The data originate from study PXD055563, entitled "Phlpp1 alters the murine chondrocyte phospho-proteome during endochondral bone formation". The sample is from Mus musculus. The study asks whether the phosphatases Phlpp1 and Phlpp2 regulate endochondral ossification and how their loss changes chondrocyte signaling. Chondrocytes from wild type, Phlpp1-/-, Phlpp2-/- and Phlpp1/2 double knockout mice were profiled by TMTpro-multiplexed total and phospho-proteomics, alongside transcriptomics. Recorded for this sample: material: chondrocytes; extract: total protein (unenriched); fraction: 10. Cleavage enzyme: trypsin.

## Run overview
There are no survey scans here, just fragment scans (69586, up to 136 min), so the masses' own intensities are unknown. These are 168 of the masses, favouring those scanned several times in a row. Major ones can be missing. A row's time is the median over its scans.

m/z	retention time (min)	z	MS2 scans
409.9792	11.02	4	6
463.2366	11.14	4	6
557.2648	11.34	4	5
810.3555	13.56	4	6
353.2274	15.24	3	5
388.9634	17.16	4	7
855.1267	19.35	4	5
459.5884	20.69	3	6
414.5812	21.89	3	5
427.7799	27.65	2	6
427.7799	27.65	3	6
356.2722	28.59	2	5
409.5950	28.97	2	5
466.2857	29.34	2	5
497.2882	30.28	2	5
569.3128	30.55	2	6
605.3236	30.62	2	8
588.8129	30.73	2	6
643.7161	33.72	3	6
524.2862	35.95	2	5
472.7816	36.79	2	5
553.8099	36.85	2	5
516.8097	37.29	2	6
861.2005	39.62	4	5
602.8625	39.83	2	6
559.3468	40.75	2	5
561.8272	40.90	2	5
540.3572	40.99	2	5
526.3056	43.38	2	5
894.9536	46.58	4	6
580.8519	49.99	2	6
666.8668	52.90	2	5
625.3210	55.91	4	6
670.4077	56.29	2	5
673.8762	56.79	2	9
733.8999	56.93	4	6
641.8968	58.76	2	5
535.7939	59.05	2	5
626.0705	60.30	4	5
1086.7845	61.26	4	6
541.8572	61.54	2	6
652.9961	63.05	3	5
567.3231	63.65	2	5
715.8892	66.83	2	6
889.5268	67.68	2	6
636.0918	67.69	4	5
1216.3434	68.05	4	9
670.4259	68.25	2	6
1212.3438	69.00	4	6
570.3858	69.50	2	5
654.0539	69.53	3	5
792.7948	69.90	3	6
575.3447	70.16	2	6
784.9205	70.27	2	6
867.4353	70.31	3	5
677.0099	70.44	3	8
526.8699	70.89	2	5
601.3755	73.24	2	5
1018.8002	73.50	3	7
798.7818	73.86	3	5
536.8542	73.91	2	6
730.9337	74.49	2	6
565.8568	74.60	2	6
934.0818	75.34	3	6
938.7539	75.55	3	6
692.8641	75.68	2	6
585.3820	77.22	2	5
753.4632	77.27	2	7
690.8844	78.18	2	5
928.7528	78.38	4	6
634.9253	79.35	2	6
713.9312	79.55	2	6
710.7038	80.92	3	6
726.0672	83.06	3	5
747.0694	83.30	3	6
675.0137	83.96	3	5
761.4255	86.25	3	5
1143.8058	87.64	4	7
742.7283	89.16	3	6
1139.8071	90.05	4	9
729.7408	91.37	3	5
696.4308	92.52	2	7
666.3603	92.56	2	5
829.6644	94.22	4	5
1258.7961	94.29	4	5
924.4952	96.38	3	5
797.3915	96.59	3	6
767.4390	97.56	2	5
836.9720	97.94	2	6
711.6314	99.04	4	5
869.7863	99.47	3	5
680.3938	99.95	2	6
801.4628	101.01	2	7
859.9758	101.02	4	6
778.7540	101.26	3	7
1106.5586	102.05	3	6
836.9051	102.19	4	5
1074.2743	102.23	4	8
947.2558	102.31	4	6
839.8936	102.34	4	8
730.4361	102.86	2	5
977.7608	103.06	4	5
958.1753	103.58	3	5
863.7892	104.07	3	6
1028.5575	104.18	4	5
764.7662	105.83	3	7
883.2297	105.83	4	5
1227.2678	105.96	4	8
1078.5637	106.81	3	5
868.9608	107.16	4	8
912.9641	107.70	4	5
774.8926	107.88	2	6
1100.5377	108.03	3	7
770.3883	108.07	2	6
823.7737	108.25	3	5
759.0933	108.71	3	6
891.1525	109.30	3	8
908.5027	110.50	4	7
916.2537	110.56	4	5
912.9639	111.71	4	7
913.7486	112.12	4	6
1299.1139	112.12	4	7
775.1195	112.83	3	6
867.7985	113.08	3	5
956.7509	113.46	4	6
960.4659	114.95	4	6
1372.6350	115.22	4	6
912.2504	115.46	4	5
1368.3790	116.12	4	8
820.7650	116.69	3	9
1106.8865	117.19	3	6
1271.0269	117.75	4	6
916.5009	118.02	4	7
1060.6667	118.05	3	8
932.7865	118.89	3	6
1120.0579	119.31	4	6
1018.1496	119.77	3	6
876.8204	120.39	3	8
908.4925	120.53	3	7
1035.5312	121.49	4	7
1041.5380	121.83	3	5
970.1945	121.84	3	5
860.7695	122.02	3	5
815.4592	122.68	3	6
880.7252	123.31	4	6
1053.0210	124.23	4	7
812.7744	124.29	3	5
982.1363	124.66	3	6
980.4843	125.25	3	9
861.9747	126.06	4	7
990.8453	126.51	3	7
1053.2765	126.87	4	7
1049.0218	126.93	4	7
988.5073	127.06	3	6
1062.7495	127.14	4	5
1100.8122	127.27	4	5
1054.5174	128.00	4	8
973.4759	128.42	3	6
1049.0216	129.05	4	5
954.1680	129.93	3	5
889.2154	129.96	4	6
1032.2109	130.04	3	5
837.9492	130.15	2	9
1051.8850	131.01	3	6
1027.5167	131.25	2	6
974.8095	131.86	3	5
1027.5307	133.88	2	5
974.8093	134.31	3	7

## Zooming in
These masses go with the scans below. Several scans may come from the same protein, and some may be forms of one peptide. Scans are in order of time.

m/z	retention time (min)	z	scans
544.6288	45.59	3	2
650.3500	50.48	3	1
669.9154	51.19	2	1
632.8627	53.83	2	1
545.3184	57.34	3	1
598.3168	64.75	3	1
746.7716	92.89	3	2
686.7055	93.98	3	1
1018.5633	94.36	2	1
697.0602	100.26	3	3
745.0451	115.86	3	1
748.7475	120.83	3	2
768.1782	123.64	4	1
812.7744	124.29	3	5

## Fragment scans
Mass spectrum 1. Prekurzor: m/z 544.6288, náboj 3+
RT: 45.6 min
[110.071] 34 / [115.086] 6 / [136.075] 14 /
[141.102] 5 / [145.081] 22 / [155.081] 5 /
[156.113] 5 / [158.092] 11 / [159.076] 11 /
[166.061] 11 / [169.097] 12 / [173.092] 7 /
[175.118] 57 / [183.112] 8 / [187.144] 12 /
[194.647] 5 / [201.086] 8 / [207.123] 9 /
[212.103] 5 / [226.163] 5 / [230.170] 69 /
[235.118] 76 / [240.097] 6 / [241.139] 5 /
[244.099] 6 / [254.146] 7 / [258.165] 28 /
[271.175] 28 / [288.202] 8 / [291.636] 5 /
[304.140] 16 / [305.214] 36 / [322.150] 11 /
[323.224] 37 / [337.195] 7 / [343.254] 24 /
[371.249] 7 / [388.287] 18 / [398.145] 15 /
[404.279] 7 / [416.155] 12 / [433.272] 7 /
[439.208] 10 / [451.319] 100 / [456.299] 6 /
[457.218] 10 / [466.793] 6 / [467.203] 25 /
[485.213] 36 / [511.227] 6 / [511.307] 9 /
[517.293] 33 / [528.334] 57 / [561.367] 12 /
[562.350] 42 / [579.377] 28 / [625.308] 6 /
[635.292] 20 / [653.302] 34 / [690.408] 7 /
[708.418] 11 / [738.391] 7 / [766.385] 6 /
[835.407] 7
Top hit: PHSYPALSAEQK(+304.21) (0.99)
From: Fructose-bisphosphate aldolase C (Aldoc, P05063)
Annotated peaks:
110.071,Imm-H
136.075,Imm-Y
141.102,int PA-CO
159.076,int SA
169.097,int PA
173.092,int AE-CO
201.086,int AE
207.123,a2
226.163,y1 2+
235.118,b2
291.636,b5 2+
304.140,b3-H2O
305.214,cleaved tag
322.150,b3
451.319,y1
457.218,a4
467.203,b4-H2O
485.213,b4
517.293,y7-NH3 2+
561.367,y2-H2O
562.350,y2-NH3
579.377,y2
625.308,a6
635.292,b6-H2O
653.302,b6
690.408,y3-H2O
708.418,y3
738.391,a7
766.385,b7
835.407,b8-H2O

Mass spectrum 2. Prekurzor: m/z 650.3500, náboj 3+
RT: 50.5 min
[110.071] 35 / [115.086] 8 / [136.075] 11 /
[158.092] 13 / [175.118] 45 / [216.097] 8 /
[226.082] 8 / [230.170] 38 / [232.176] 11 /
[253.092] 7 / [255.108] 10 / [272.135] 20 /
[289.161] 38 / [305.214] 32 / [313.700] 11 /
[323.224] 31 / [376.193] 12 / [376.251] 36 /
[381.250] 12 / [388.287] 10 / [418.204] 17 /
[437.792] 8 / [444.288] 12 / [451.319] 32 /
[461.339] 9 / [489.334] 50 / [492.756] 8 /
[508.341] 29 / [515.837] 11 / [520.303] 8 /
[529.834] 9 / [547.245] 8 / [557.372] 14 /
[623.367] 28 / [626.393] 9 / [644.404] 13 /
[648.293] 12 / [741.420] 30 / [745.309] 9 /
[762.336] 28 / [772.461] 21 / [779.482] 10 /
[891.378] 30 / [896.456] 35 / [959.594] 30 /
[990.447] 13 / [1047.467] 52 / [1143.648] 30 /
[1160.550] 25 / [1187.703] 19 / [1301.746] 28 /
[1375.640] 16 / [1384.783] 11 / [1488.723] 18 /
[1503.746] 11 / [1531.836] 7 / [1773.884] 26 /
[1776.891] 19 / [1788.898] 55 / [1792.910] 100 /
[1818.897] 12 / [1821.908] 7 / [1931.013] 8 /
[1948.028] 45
Top hit: (+304.21)-RLSQIGVENTEENR (0.99)
From: Fructose-bisphosphate aldolase C (Aldoc, P05063)
Annotated peaks:
158.092,y1-NH3
175.118,y1
272.135,y2-NH3
289.161,y2
305.214,cleaved tag
418.204,y3
529.834,b7 2+
547.245,y4
557.372,b2-NH3
644.404,b3-NH3
648.293,y5
745.309,y6-NH3
762.336,y6
772.461,b4-NH3
891.378,y7
959.594,b6
990.447,y8
1047.467,y9
1160.550,y10
1187.703,b8
1301.746,b9
1375.640,y12
1384.783,b10-H2O
1488.723,y13
1531.836,b11

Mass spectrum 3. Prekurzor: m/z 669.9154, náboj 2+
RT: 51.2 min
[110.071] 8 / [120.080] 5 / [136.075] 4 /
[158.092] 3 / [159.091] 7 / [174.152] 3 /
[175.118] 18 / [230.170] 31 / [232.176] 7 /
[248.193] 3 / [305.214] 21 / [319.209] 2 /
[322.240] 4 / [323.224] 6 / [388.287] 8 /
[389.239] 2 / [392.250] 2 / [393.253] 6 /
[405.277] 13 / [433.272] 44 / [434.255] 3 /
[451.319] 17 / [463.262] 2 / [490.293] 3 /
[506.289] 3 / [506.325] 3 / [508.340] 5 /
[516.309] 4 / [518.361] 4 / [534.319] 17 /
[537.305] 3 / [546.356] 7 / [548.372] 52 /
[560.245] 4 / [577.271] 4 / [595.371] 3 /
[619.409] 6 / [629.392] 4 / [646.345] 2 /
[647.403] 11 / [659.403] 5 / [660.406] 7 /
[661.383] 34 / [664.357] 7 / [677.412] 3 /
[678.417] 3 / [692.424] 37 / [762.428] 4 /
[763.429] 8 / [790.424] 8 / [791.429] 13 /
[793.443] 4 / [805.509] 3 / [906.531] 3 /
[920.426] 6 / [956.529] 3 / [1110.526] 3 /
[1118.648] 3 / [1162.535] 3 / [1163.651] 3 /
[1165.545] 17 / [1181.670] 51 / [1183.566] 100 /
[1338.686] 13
Top hit: (+304.21)-QTLPGSK(+304.21) (0.95)
From: Nicotinate phosphoribosyltransferase (Naprt, Q8CC86)
Annotated peaks:
305.214,cleaved tag
405.277,a1
433.272,b1
451.319,y1
506.325,a2
516.309,b2-H2O
534.319,b2
595.371,y3
619.409,a3
629.392,b3-H2O
647.403,b3
692.424,y4
805.509,y5
Likely interfering peptide: (+304.21)-GGSASVWSER [z=2] - y1 175.118, b3 506.289, y4 577.271, b5 664.357, b6 763.429

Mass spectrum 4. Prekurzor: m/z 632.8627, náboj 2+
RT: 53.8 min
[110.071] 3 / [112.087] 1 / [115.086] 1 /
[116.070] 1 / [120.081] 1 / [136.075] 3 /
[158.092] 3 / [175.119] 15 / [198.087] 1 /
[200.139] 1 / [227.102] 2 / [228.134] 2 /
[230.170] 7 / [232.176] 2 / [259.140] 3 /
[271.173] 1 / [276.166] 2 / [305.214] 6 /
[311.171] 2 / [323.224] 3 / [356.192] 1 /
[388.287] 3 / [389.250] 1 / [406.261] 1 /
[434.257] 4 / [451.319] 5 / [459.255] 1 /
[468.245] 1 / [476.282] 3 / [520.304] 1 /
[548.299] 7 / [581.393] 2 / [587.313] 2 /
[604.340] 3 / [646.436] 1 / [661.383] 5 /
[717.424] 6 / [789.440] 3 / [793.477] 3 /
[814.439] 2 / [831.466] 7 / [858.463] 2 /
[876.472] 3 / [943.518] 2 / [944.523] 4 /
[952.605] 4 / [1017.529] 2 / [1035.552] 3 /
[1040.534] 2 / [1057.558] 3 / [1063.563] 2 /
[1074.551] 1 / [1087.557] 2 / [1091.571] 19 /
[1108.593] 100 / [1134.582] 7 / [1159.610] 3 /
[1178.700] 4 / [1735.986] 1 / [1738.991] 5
Top hit: (+304.21)-ENLQSITR (0.99)
From: Regulator of G-protein signaling 3 (Rgs3, Q9DC04)
Annotated peaks:
112.087,Imm-R-NH3
158.092,y1-NH3
175.119,y1
259.140,y2-NH3
276.166,y2
305.214,cleaved tag
356.192,int NLQ
389.250,y3
406.261,a1
434.257,b1
459.255,y4-NH3
476.282,y4
520.304,a2
548.299,b2
587.313,y5-NH3
604.340,y5
661.383,b3
717.424,y6
789.440,b4
814.439,y7-NH3
831.466,y7
858.463,b5-H2O
876.472,b5

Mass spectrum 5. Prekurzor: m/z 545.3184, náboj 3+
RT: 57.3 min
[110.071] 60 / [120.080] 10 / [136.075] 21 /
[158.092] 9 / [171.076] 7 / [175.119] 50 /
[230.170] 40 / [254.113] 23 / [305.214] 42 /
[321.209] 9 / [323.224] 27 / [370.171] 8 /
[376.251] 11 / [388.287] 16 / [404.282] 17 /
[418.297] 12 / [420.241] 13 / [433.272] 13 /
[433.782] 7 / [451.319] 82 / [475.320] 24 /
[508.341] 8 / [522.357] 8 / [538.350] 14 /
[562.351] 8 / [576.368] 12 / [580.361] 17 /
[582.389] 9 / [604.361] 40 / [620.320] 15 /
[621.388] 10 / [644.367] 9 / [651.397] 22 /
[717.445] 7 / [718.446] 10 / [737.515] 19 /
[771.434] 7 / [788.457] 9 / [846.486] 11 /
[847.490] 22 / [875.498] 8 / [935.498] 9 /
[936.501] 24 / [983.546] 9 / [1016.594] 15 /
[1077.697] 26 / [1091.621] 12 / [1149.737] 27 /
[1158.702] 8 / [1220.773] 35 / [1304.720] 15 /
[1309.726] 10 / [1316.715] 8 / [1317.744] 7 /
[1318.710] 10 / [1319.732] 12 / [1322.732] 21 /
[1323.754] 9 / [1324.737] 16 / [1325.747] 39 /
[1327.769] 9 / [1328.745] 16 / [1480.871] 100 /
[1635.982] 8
Top hit: (+304.21)-VAEIEHAEK(+304.21) (0.99)
From: T-complex protein 1 subunit beta (Cct2, P80314)
Annotated peaks:
110.071,Imm-H
305.214,cleaved tag
404.282,b1
451.319,y1
475.320,b2
562.351,y2-H2O
576.368,a3
580.361,y2
604.361,b3
651.397,y3
717.445,b4
771.434,y4-NH3
788.457,y4
846.486,b5
983.546,b6

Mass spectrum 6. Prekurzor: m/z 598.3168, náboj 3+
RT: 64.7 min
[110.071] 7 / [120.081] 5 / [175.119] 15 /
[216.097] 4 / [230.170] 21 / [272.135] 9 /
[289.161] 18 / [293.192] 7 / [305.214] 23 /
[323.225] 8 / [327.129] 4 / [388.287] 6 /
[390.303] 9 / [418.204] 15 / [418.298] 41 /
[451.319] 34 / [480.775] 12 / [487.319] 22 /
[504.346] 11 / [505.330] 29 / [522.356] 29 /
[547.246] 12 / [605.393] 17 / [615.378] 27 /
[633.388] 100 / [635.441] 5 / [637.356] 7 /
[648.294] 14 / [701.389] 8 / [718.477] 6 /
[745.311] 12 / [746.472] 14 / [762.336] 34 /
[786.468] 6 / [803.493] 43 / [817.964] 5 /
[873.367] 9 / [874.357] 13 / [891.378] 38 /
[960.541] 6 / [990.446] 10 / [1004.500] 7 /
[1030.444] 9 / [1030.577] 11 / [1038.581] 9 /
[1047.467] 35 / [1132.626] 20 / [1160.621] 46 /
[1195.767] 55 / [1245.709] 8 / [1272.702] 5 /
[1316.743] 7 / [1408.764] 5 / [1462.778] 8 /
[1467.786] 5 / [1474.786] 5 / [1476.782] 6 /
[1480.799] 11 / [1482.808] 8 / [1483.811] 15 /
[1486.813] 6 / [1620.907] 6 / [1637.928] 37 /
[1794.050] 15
Relative to scan 2, this peptide measures about 156.10 Da lighter. Shared peaks include scan 2's y2, y3, y4, y5, y6, y7, y8 and y9. Shifted by that mass: that scan's b6 to 803.493 (b5 here).
Top hit: (+304.21)-LSQIGVENTEENR (0.99)
From: Fructose-bisphosphate aldolase C (Aldoc, P05063)
Annotated peaks:
175.119,y1
216.097,int SQ
272.135,y2-NH3
289.161,y2
305.214,cleaved tag
390.303,a1
418.204,y3
418.298,b1
487.319,b2-H2O
505.330,b2
547.246,y4
605.393,a3
615.378,b3-H2O
633.388,b3
648.294,y5
718.477,a4
745.311,y6-NH3
746.472,b4
762.336,y6
786.468,b5-NH3
803.493,b5
873.367,y7-H2O
874.357,y7-NH3
891.378,y7
990.446,y8
1030.444,y9-NH3
1047.467,y9

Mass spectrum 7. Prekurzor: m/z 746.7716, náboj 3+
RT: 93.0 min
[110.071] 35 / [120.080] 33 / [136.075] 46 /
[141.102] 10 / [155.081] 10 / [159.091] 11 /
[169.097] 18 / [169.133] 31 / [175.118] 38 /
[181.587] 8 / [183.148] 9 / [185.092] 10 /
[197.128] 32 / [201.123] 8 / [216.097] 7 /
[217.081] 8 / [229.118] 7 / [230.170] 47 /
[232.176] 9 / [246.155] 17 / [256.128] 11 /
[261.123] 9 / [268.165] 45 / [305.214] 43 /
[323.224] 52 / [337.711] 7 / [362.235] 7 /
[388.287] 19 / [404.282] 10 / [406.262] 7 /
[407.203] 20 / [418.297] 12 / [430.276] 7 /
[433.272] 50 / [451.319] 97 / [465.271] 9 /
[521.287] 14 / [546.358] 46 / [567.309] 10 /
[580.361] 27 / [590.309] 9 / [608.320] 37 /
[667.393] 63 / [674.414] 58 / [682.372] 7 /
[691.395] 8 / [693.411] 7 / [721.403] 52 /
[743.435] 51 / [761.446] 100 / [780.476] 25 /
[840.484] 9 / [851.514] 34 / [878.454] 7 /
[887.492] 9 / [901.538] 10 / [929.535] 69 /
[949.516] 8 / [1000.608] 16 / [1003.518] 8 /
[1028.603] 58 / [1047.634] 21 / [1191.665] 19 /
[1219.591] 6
Top hit: (+304.21)-QLQSPAVYPVALSEK(+304.21) (0.99)
From: Nicotinate phosphoribosyltransferase (Naprt, Q8CC86)
Annotated peaks:
136.075,Imm-Y
141.102,int PA-CO
169.097,int PA
169.133,int PV-CO
185.092,int SP
197.128,int PV
201.123,int LS
216.097,int QS
217.081,int SE
256.128,int SPA
261.123,int YP
268.165,int PAV
305.214,cleaved tag
433.272,b1
451.319,y1
546.358,b2
580.361,y2
667.393,y3
674.414,b3
743.435,b4-H2O
761.446,b4
780.476,y4
840.484,b5-H2O
851.514,y5
901.538,a6
929.535,b6
1000.608,a7
1028.603,b7
1047.634,y7
1191.665,b8

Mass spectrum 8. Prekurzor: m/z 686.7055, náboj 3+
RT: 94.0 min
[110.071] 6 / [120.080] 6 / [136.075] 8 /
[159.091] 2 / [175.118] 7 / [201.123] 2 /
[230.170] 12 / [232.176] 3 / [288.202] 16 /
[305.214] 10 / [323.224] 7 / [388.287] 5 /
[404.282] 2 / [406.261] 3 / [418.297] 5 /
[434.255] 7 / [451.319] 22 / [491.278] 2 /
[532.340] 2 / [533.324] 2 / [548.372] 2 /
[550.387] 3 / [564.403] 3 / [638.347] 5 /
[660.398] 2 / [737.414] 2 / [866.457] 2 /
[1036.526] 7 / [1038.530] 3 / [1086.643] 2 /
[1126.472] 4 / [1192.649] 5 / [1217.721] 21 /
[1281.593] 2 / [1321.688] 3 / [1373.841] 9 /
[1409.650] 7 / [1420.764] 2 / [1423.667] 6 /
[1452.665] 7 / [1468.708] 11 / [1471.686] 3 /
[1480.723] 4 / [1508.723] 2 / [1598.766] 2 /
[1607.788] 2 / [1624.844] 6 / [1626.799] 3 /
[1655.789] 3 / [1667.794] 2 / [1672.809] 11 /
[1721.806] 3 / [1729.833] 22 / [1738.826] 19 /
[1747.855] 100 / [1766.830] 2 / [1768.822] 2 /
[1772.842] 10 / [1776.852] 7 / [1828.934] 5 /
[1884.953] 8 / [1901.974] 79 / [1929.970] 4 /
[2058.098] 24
Top hit: (+304.21)-EGFVEYTEQVVK(+304.21) plus a sodium ion in place of a proton (+21.982 Da), site not determined (0.90)
From: Importin-5 (Ipo5, Q8BKC5) (or a close relative)
Annotated peaks:
120.080,Imm-F
136.075,Imm-Y
305.214,cleaved tag
406.261,a1
434.255,b1
451.319,y1
491.278,b2
550.387,y2
638.347,b3
737.414,b4
866.457,b5
1192.649,y7
1281.593,b8
1321.688,y8
1409.650,b9
1420.764,y9
1480.723,a10
1508.723,b10
1607.788,b11
1624.844,y11
2058.098,parent

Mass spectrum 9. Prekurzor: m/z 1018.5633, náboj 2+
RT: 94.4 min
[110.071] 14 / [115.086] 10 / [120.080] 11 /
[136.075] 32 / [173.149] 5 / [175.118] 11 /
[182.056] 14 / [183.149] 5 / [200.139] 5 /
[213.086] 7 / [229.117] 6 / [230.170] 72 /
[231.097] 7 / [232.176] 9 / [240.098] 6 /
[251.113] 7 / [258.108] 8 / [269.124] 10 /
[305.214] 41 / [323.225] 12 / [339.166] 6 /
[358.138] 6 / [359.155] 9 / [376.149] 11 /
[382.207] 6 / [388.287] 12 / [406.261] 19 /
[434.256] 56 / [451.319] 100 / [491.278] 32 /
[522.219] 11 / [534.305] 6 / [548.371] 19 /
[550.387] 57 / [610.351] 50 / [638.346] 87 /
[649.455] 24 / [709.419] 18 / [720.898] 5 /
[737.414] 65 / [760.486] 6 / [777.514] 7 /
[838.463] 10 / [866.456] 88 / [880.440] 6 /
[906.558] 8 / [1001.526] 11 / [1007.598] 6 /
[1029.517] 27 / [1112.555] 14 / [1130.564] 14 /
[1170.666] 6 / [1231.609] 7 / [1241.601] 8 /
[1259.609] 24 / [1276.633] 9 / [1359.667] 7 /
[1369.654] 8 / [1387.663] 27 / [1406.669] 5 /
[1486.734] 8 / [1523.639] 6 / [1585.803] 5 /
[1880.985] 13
Compared with scan 8, the neutral mass is about 21.98 Da lighter. Shared peaks include scan 8's b1, b2, b3, b4, b5, y1 and y2. Moved by the same mass: that scan's b8 to 1259.609, b9 to 1387.663, b10 to 1486.734, b11 to 1585.803, y7 to 1170.666.
Top hit: (+304.21)-EGFVEYTEQVVK(+304.21) (0.99)
From: Importin-5 (Ipo5, Q8BKC5) (or a close relative)
Annotated peaks:
120.080,Imm-F
136.075,Imm-Y
213.086,int TE-H2O
229.117,int VE
231.097,int TE
240.098,int EQ-H2O
258.108,int EQ
305.214,cleaved tag
359.155,int TEQ
406.261,a1
434.256,b1
451.319,y1
491.278,b2
522.219,int YTEQ
550.387,y2
610.351,a3
638.346,b3
649.455,y3
709.419,a4
737.414,b4
760.486,y4-NH3
777.514,y4
838.463,a5
866.456,b5
906.558,y5
1001.526,a6
1007.598,y6
1029.517,b6
1112.555,b7-H2O
1130.564,b7
1170.666,y7
1231.609,a8
1241.601,b8-H2O
1259.609,b8
1359.667,a9
1369.654,b9-H2O
1387.663,b9
1486.734,b10
1585.803,b11

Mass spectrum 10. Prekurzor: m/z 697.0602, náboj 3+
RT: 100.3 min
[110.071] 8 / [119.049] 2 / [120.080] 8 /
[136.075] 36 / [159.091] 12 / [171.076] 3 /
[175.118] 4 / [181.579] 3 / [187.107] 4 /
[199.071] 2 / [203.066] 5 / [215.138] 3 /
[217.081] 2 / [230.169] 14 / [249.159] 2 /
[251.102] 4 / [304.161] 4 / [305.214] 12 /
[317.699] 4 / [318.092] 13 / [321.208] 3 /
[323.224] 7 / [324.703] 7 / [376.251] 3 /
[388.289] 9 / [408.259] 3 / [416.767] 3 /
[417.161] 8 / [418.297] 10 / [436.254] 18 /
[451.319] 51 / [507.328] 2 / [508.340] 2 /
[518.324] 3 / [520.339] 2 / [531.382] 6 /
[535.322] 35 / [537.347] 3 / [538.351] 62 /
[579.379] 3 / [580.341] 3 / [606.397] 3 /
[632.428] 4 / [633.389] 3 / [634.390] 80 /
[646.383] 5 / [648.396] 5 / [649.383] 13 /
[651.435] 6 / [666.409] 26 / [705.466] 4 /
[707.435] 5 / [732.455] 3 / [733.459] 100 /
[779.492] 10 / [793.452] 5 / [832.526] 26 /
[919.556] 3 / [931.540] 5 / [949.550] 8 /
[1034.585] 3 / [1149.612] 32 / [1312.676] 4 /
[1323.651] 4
Top hit: (+304.21)-AAAQFLTSTWGAQK(+304.21) at M+1 (0.60); else (+304.21)-ILTTNTWSSELSK(+304.21) at M+1 (0.05)
More than one sequence is compatible with the scan.
From: U3 small nucleolar RNA-associated protein NOL7 (Nol7, Q9D7Z3), if the peptide is right
Annotated peaks for the first candidate:
120.080,Imm-F
159.091,Imm-W
305.214,cleaved tag
376.251,b1
451.319,y1
518.324,b3
579.379,y2
633.389,y3-NH3
634.390,y3-NH3 iso1
646.383,b4
707.435,y4
793.452,b5

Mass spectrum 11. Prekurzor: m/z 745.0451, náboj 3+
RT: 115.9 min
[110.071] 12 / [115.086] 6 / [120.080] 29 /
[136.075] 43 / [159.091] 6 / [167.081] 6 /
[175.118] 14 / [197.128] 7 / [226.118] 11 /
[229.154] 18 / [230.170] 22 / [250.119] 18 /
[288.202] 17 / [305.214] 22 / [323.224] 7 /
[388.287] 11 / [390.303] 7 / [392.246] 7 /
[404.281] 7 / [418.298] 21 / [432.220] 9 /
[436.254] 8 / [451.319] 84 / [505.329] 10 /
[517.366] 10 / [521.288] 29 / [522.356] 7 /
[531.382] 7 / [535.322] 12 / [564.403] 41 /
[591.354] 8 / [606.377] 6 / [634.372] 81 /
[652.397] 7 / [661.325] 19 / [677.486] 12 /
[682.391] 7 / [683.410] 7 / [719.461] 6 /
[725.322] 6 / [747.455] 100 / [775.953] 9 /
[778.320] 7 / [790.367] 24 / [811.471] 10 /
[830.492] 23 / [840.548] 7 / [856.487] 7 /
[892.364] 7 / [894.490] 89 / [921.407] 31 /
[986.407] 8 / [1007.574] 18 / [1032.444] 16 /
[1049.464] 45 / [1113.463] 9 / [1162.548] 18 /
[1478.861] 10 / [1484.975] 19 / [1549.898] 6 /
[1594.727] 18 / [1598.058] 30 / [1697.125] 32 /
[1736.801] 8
Top hit: (+304.21)-SELLM(+15.99)IIQMETQSSM(+15.99)R (0.95); else (+304.21)-SELLM(+15.99)IIQM(+15.99)ETQSSMR (0.05)
Positional isomers that this scan does not fully resolve.
From: Importin-5 (Ipo5, Q8BKC5)
Annotated peaks for the first candidate:
175.118,y1
305.214,cleaved tag
392.246,b1
432.220,y4-CH4SO
521.288,b2
606.377,a3
634.372,b3
661.325,y6-CH4SO
719.461,a4
725.322,y6
747.455,b4
790.367,y7-CH4SO
830.492,b5-CH4SO
894.490,b5
921.407,y8-CH4SO
1007.574,b6
1049.464,y9-CH4SO
1113.463,y9
1162.548,y10-CH4SO

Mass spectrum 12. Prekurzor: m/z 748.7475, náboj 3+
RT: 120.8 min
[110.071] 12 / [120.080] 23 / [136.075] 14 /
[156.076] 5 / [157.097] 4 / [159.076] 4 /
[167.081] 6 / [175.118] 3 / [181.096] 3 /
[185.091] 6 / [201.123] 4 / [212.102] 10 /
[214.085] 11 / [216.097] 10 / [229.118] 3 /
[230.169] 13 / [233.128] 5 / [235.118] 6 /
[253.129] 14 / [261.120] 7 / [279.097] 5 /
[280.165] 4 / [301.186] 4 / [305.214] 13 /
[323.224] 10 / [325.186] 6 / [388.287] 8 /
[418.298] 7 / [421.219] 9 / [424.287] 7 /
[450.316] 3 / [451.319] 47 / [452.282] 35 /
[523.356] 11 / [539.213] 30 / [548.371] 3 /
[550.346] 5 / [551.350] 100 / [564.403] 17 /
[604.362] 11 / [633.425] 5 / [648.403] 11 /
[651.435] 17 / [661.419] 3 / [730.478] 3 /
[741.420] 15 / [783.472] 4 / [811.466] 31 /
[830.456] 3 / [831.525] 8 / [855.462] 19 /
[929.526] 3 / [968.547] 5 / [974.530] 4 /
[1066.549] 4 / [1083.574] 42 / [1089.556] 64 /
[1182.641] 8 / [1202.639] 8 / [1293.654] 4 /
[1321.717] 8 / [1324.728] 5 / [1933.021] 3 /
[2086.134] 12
Top hit: (+304.21)-FVPYYDLFM(+15.99)PSLK(+304.21) (0.99)
From: Importin-5 (Ipo5, Q8BKC5)
Annotated peaks:
120.080,Imm-F
136.075,Imm-Y
157.097,int PS-CO
167.081,int PS-H2O
185.091,int PS
201.123,int SL
229.118,int DL
233.128,int PY-CO
261.120,int PY
279.097,int YD
305.214,cleaved tag
424.287,a1
451.319,y1
452.282,b1
523.356,a2
539.213,int PYYD
551.350,b2
564.403,y2
633.425,y3-H2O
648.403,b3
651.435,y3
730.478,y4-H2O
783.472,a4
811.466,b4
831.525,y5-CH4SO
974.530,b5
1089.556,b6
1202.639,b7

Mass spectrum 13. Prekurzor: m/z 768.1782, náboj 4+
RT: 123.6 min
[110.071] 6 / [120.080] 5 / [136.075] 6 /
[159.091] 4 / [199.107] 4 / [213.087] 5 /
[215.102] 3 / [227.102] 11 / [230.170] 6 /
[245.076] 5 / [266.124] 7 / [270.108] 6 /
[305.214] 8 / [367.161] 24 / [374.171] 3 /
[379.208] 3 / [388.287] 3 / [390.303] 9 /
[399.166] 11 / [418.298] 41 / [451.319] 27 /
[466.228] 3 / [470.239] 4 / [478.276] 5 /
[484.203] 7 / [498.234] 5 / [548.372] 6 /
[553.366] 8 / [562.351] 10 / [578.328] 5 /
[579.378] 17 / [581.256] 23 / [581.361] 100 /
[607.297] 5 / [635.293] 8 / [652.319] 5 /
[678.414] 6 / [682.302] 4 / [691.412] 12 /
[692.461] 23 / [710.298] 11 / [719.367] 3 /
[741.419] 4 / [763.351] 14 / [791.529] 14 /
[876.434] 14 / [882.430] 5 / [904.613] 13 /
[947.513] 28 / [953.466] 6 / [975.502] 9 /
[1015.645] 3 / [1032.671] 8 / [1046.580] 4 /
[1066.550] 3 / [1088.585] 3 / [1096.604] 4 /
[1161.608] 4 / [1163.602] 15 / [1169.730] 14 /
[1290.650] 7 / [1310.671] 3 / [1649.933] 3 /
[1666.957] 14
Top hit: (+304.21)-LYPPGDVDEIPDWVHQLVIQK(+304.21) (0.99)
From: RNA demethylase ALKBH5 (Alkbh5, Q3TSG4)
Annotated peaks:
110.071,Imm-H
136.075,Imm-Y
159.091,Imm-W
213.087,int PD
215.102,int DV
245.076,int DE
266.124,int HQ
270.108,int PGD
305.214,cleaved tag
367.161,int PPGD
379.208,int HQL
390.303,a1
399.166,int PDW
418.298,b1
451.319,y1
466.228,int PPGDV
478.276,int VHQL
484.203,int PGDVD
498.234,int PDWV
553.366,a2
562.351,y2-NH3
579.378,y2
581.256,int PPGDVD
581.361,b2
635.293,int PDWVH
678.414,b3
692.461,y3
763.351,int PDWVHQ
791.529,y4
904.613,y5
947.513,b6
1015.645,y6-NH3
1032.671,y6
1046.580,b7
1161.608,b8
1169.730,y7
1290.650,b9
1649.933,y11-NH3
1666.957,y11

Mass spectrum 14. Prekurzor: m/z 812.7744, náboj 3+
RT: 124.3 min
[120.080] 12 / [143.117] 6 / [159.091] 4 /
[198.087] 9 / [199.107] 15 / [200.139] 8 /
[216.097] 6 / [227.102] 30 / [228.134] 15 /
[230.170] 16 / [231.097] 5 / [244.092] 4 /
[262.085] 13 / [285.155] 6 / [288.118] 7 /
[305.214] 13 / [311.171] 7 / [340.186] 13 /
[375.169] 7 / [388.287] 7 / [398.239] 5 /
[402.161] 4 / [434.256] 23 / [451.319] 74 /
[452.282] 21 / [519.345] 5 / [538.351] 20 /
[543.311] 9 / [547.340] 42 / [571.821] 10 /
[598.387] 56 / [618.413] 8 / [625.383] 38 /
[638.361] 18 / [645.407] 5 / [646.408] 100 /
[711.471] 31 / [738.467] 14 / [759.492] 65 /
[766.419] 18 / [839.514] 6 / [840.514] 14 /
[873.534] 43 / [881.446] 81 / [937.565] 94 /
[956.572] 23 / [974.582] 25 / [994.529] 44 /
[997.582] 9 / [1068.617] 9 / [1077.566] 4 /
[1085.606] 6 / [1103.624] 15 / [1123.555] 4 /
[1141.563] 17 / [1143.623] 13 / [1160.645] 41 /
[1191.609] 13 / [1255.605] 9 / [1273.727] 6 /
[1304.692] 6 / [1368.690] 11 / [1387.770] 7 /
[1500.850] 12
Top hit: (+304.21)-FWQDLM(+15.99)NIAGTTLSSK(+304.21) (0.99)
From: T-complex protein 1 subunit beta (Cct2, P80314)
Annotated peaks:
120.080,Imm-F
159.091,Imm-W
305.214,cleaved tag
375.169,int LM(+15.99)N
451.319,y1
452.282,b1
538.351,y2
625.383,y3
638.361,b2
738.467,y4
766.419,b3
839.514,y5
881.446,b4
994.529,b5
997.582,y7
1068.617,y8
1077.566,b6-CH4SO
1123.555,b6-H2O
1141.563,b6
1191.609,b7-CH4SO
1255.605,b7
1304.692,b8-CH4SO
1368.690,b8
Likely interfering peptide: (+304.21)-ELVLNTEGINLPELFK(+304.21) [z=3] - b2 547.340, y2 598.387, b3 646.408, y3 711.471, b4 759.492, y4 840.514, b5 873.534, y5 937.565, b6 974.582, b7 1103.624, b8 1160.645, b9 1273.727, b10 1387.770, b11 1500.850

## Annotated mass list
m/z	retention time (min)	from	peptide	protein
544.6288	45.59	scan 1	PHSYPALSAEQK(+304.21)	Aldoc
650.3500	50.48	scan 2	(+304.21)-RLSQIGVENTEENR	Aldoc
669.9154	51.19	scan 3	(+304.21)-QTLPGSK(+304.21)	Naprt
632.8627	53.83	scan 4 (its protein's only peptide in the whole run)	(+304.21)-ENLQSITR	Rgs3 (rests on one peptide)
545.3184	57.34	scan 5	(+304.21)-VAEIEHAEK(+304.21)	Cct2
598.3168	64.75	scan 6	(+304.21)-LSQIGVENTEENR	Aldoc
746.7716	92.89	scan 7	(+304.21)-QLQSPAVYPVALSEK(+304.21)	Naprt
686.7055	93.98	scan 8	(+304.21)-EGFVEYTEQVVK(+304.21), carrying a sodium ion in place of a proton (+21.982 Da) at an undetermined site	Ipo5 (or a close relative)
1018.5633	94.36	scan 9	(+304.21)-EGFVEYTEQVVK(+304.21)	Ipo5 (or a close relative)
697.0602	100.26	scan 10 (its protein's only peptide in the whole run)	(+304.21)-AAAQFLTSTWGAQK(+304.21) at M+1 (uncertain)	Nol7, if the peptide is right (rests on one peptide)
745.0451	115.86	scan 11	(+304.21)-SELLM(+15.99)IIQMETQSSM(+15.99)R (site uncertain)	Ipo5
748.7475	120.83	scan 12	(+304.21)-FVPYYDLFM(+15.99)PSLK(+304.21)	Ipo5
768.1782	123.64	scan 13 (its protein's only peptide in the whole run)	(+304.21)-LYPPGDVDEIPDWVHQLVIQK(+304.21)	Alkbh5 (rests on one peptide)
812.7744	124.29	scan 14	(+304.21)-FWQDLM(+15.99)NIAGTTLSSK(+304.21)	Cct2

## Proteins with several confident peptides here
- Scans 1, 2 and 6: 3 peptides of Fructose-bisphosphate aldolase C (Aldoc, P05063). These scans cover residues 2-13 and 43-56 of its 363 residues.
- Scans 3 and 7: 2 peptides of Nicotinate phosphoribosyltransferase (Naprt, Q8CC86). These scans cover residues 415-421 and 510-524 of its 538 residues.
- Scans 5 and 14: 2 peptides of T-complex protein 1 subunit beta (Cct2, P80314). These scans cover residues 155-170 and 264-272 of its 535 residues.
- Scans 8, 9, 11 and 12: 3 peptides of Importin-5 (Ipo5, Q8BKC5). These scans cover residues 91-106, 527-539 and 694-705 of its 1097 residues. 1 of the peptides could also come from a close relative.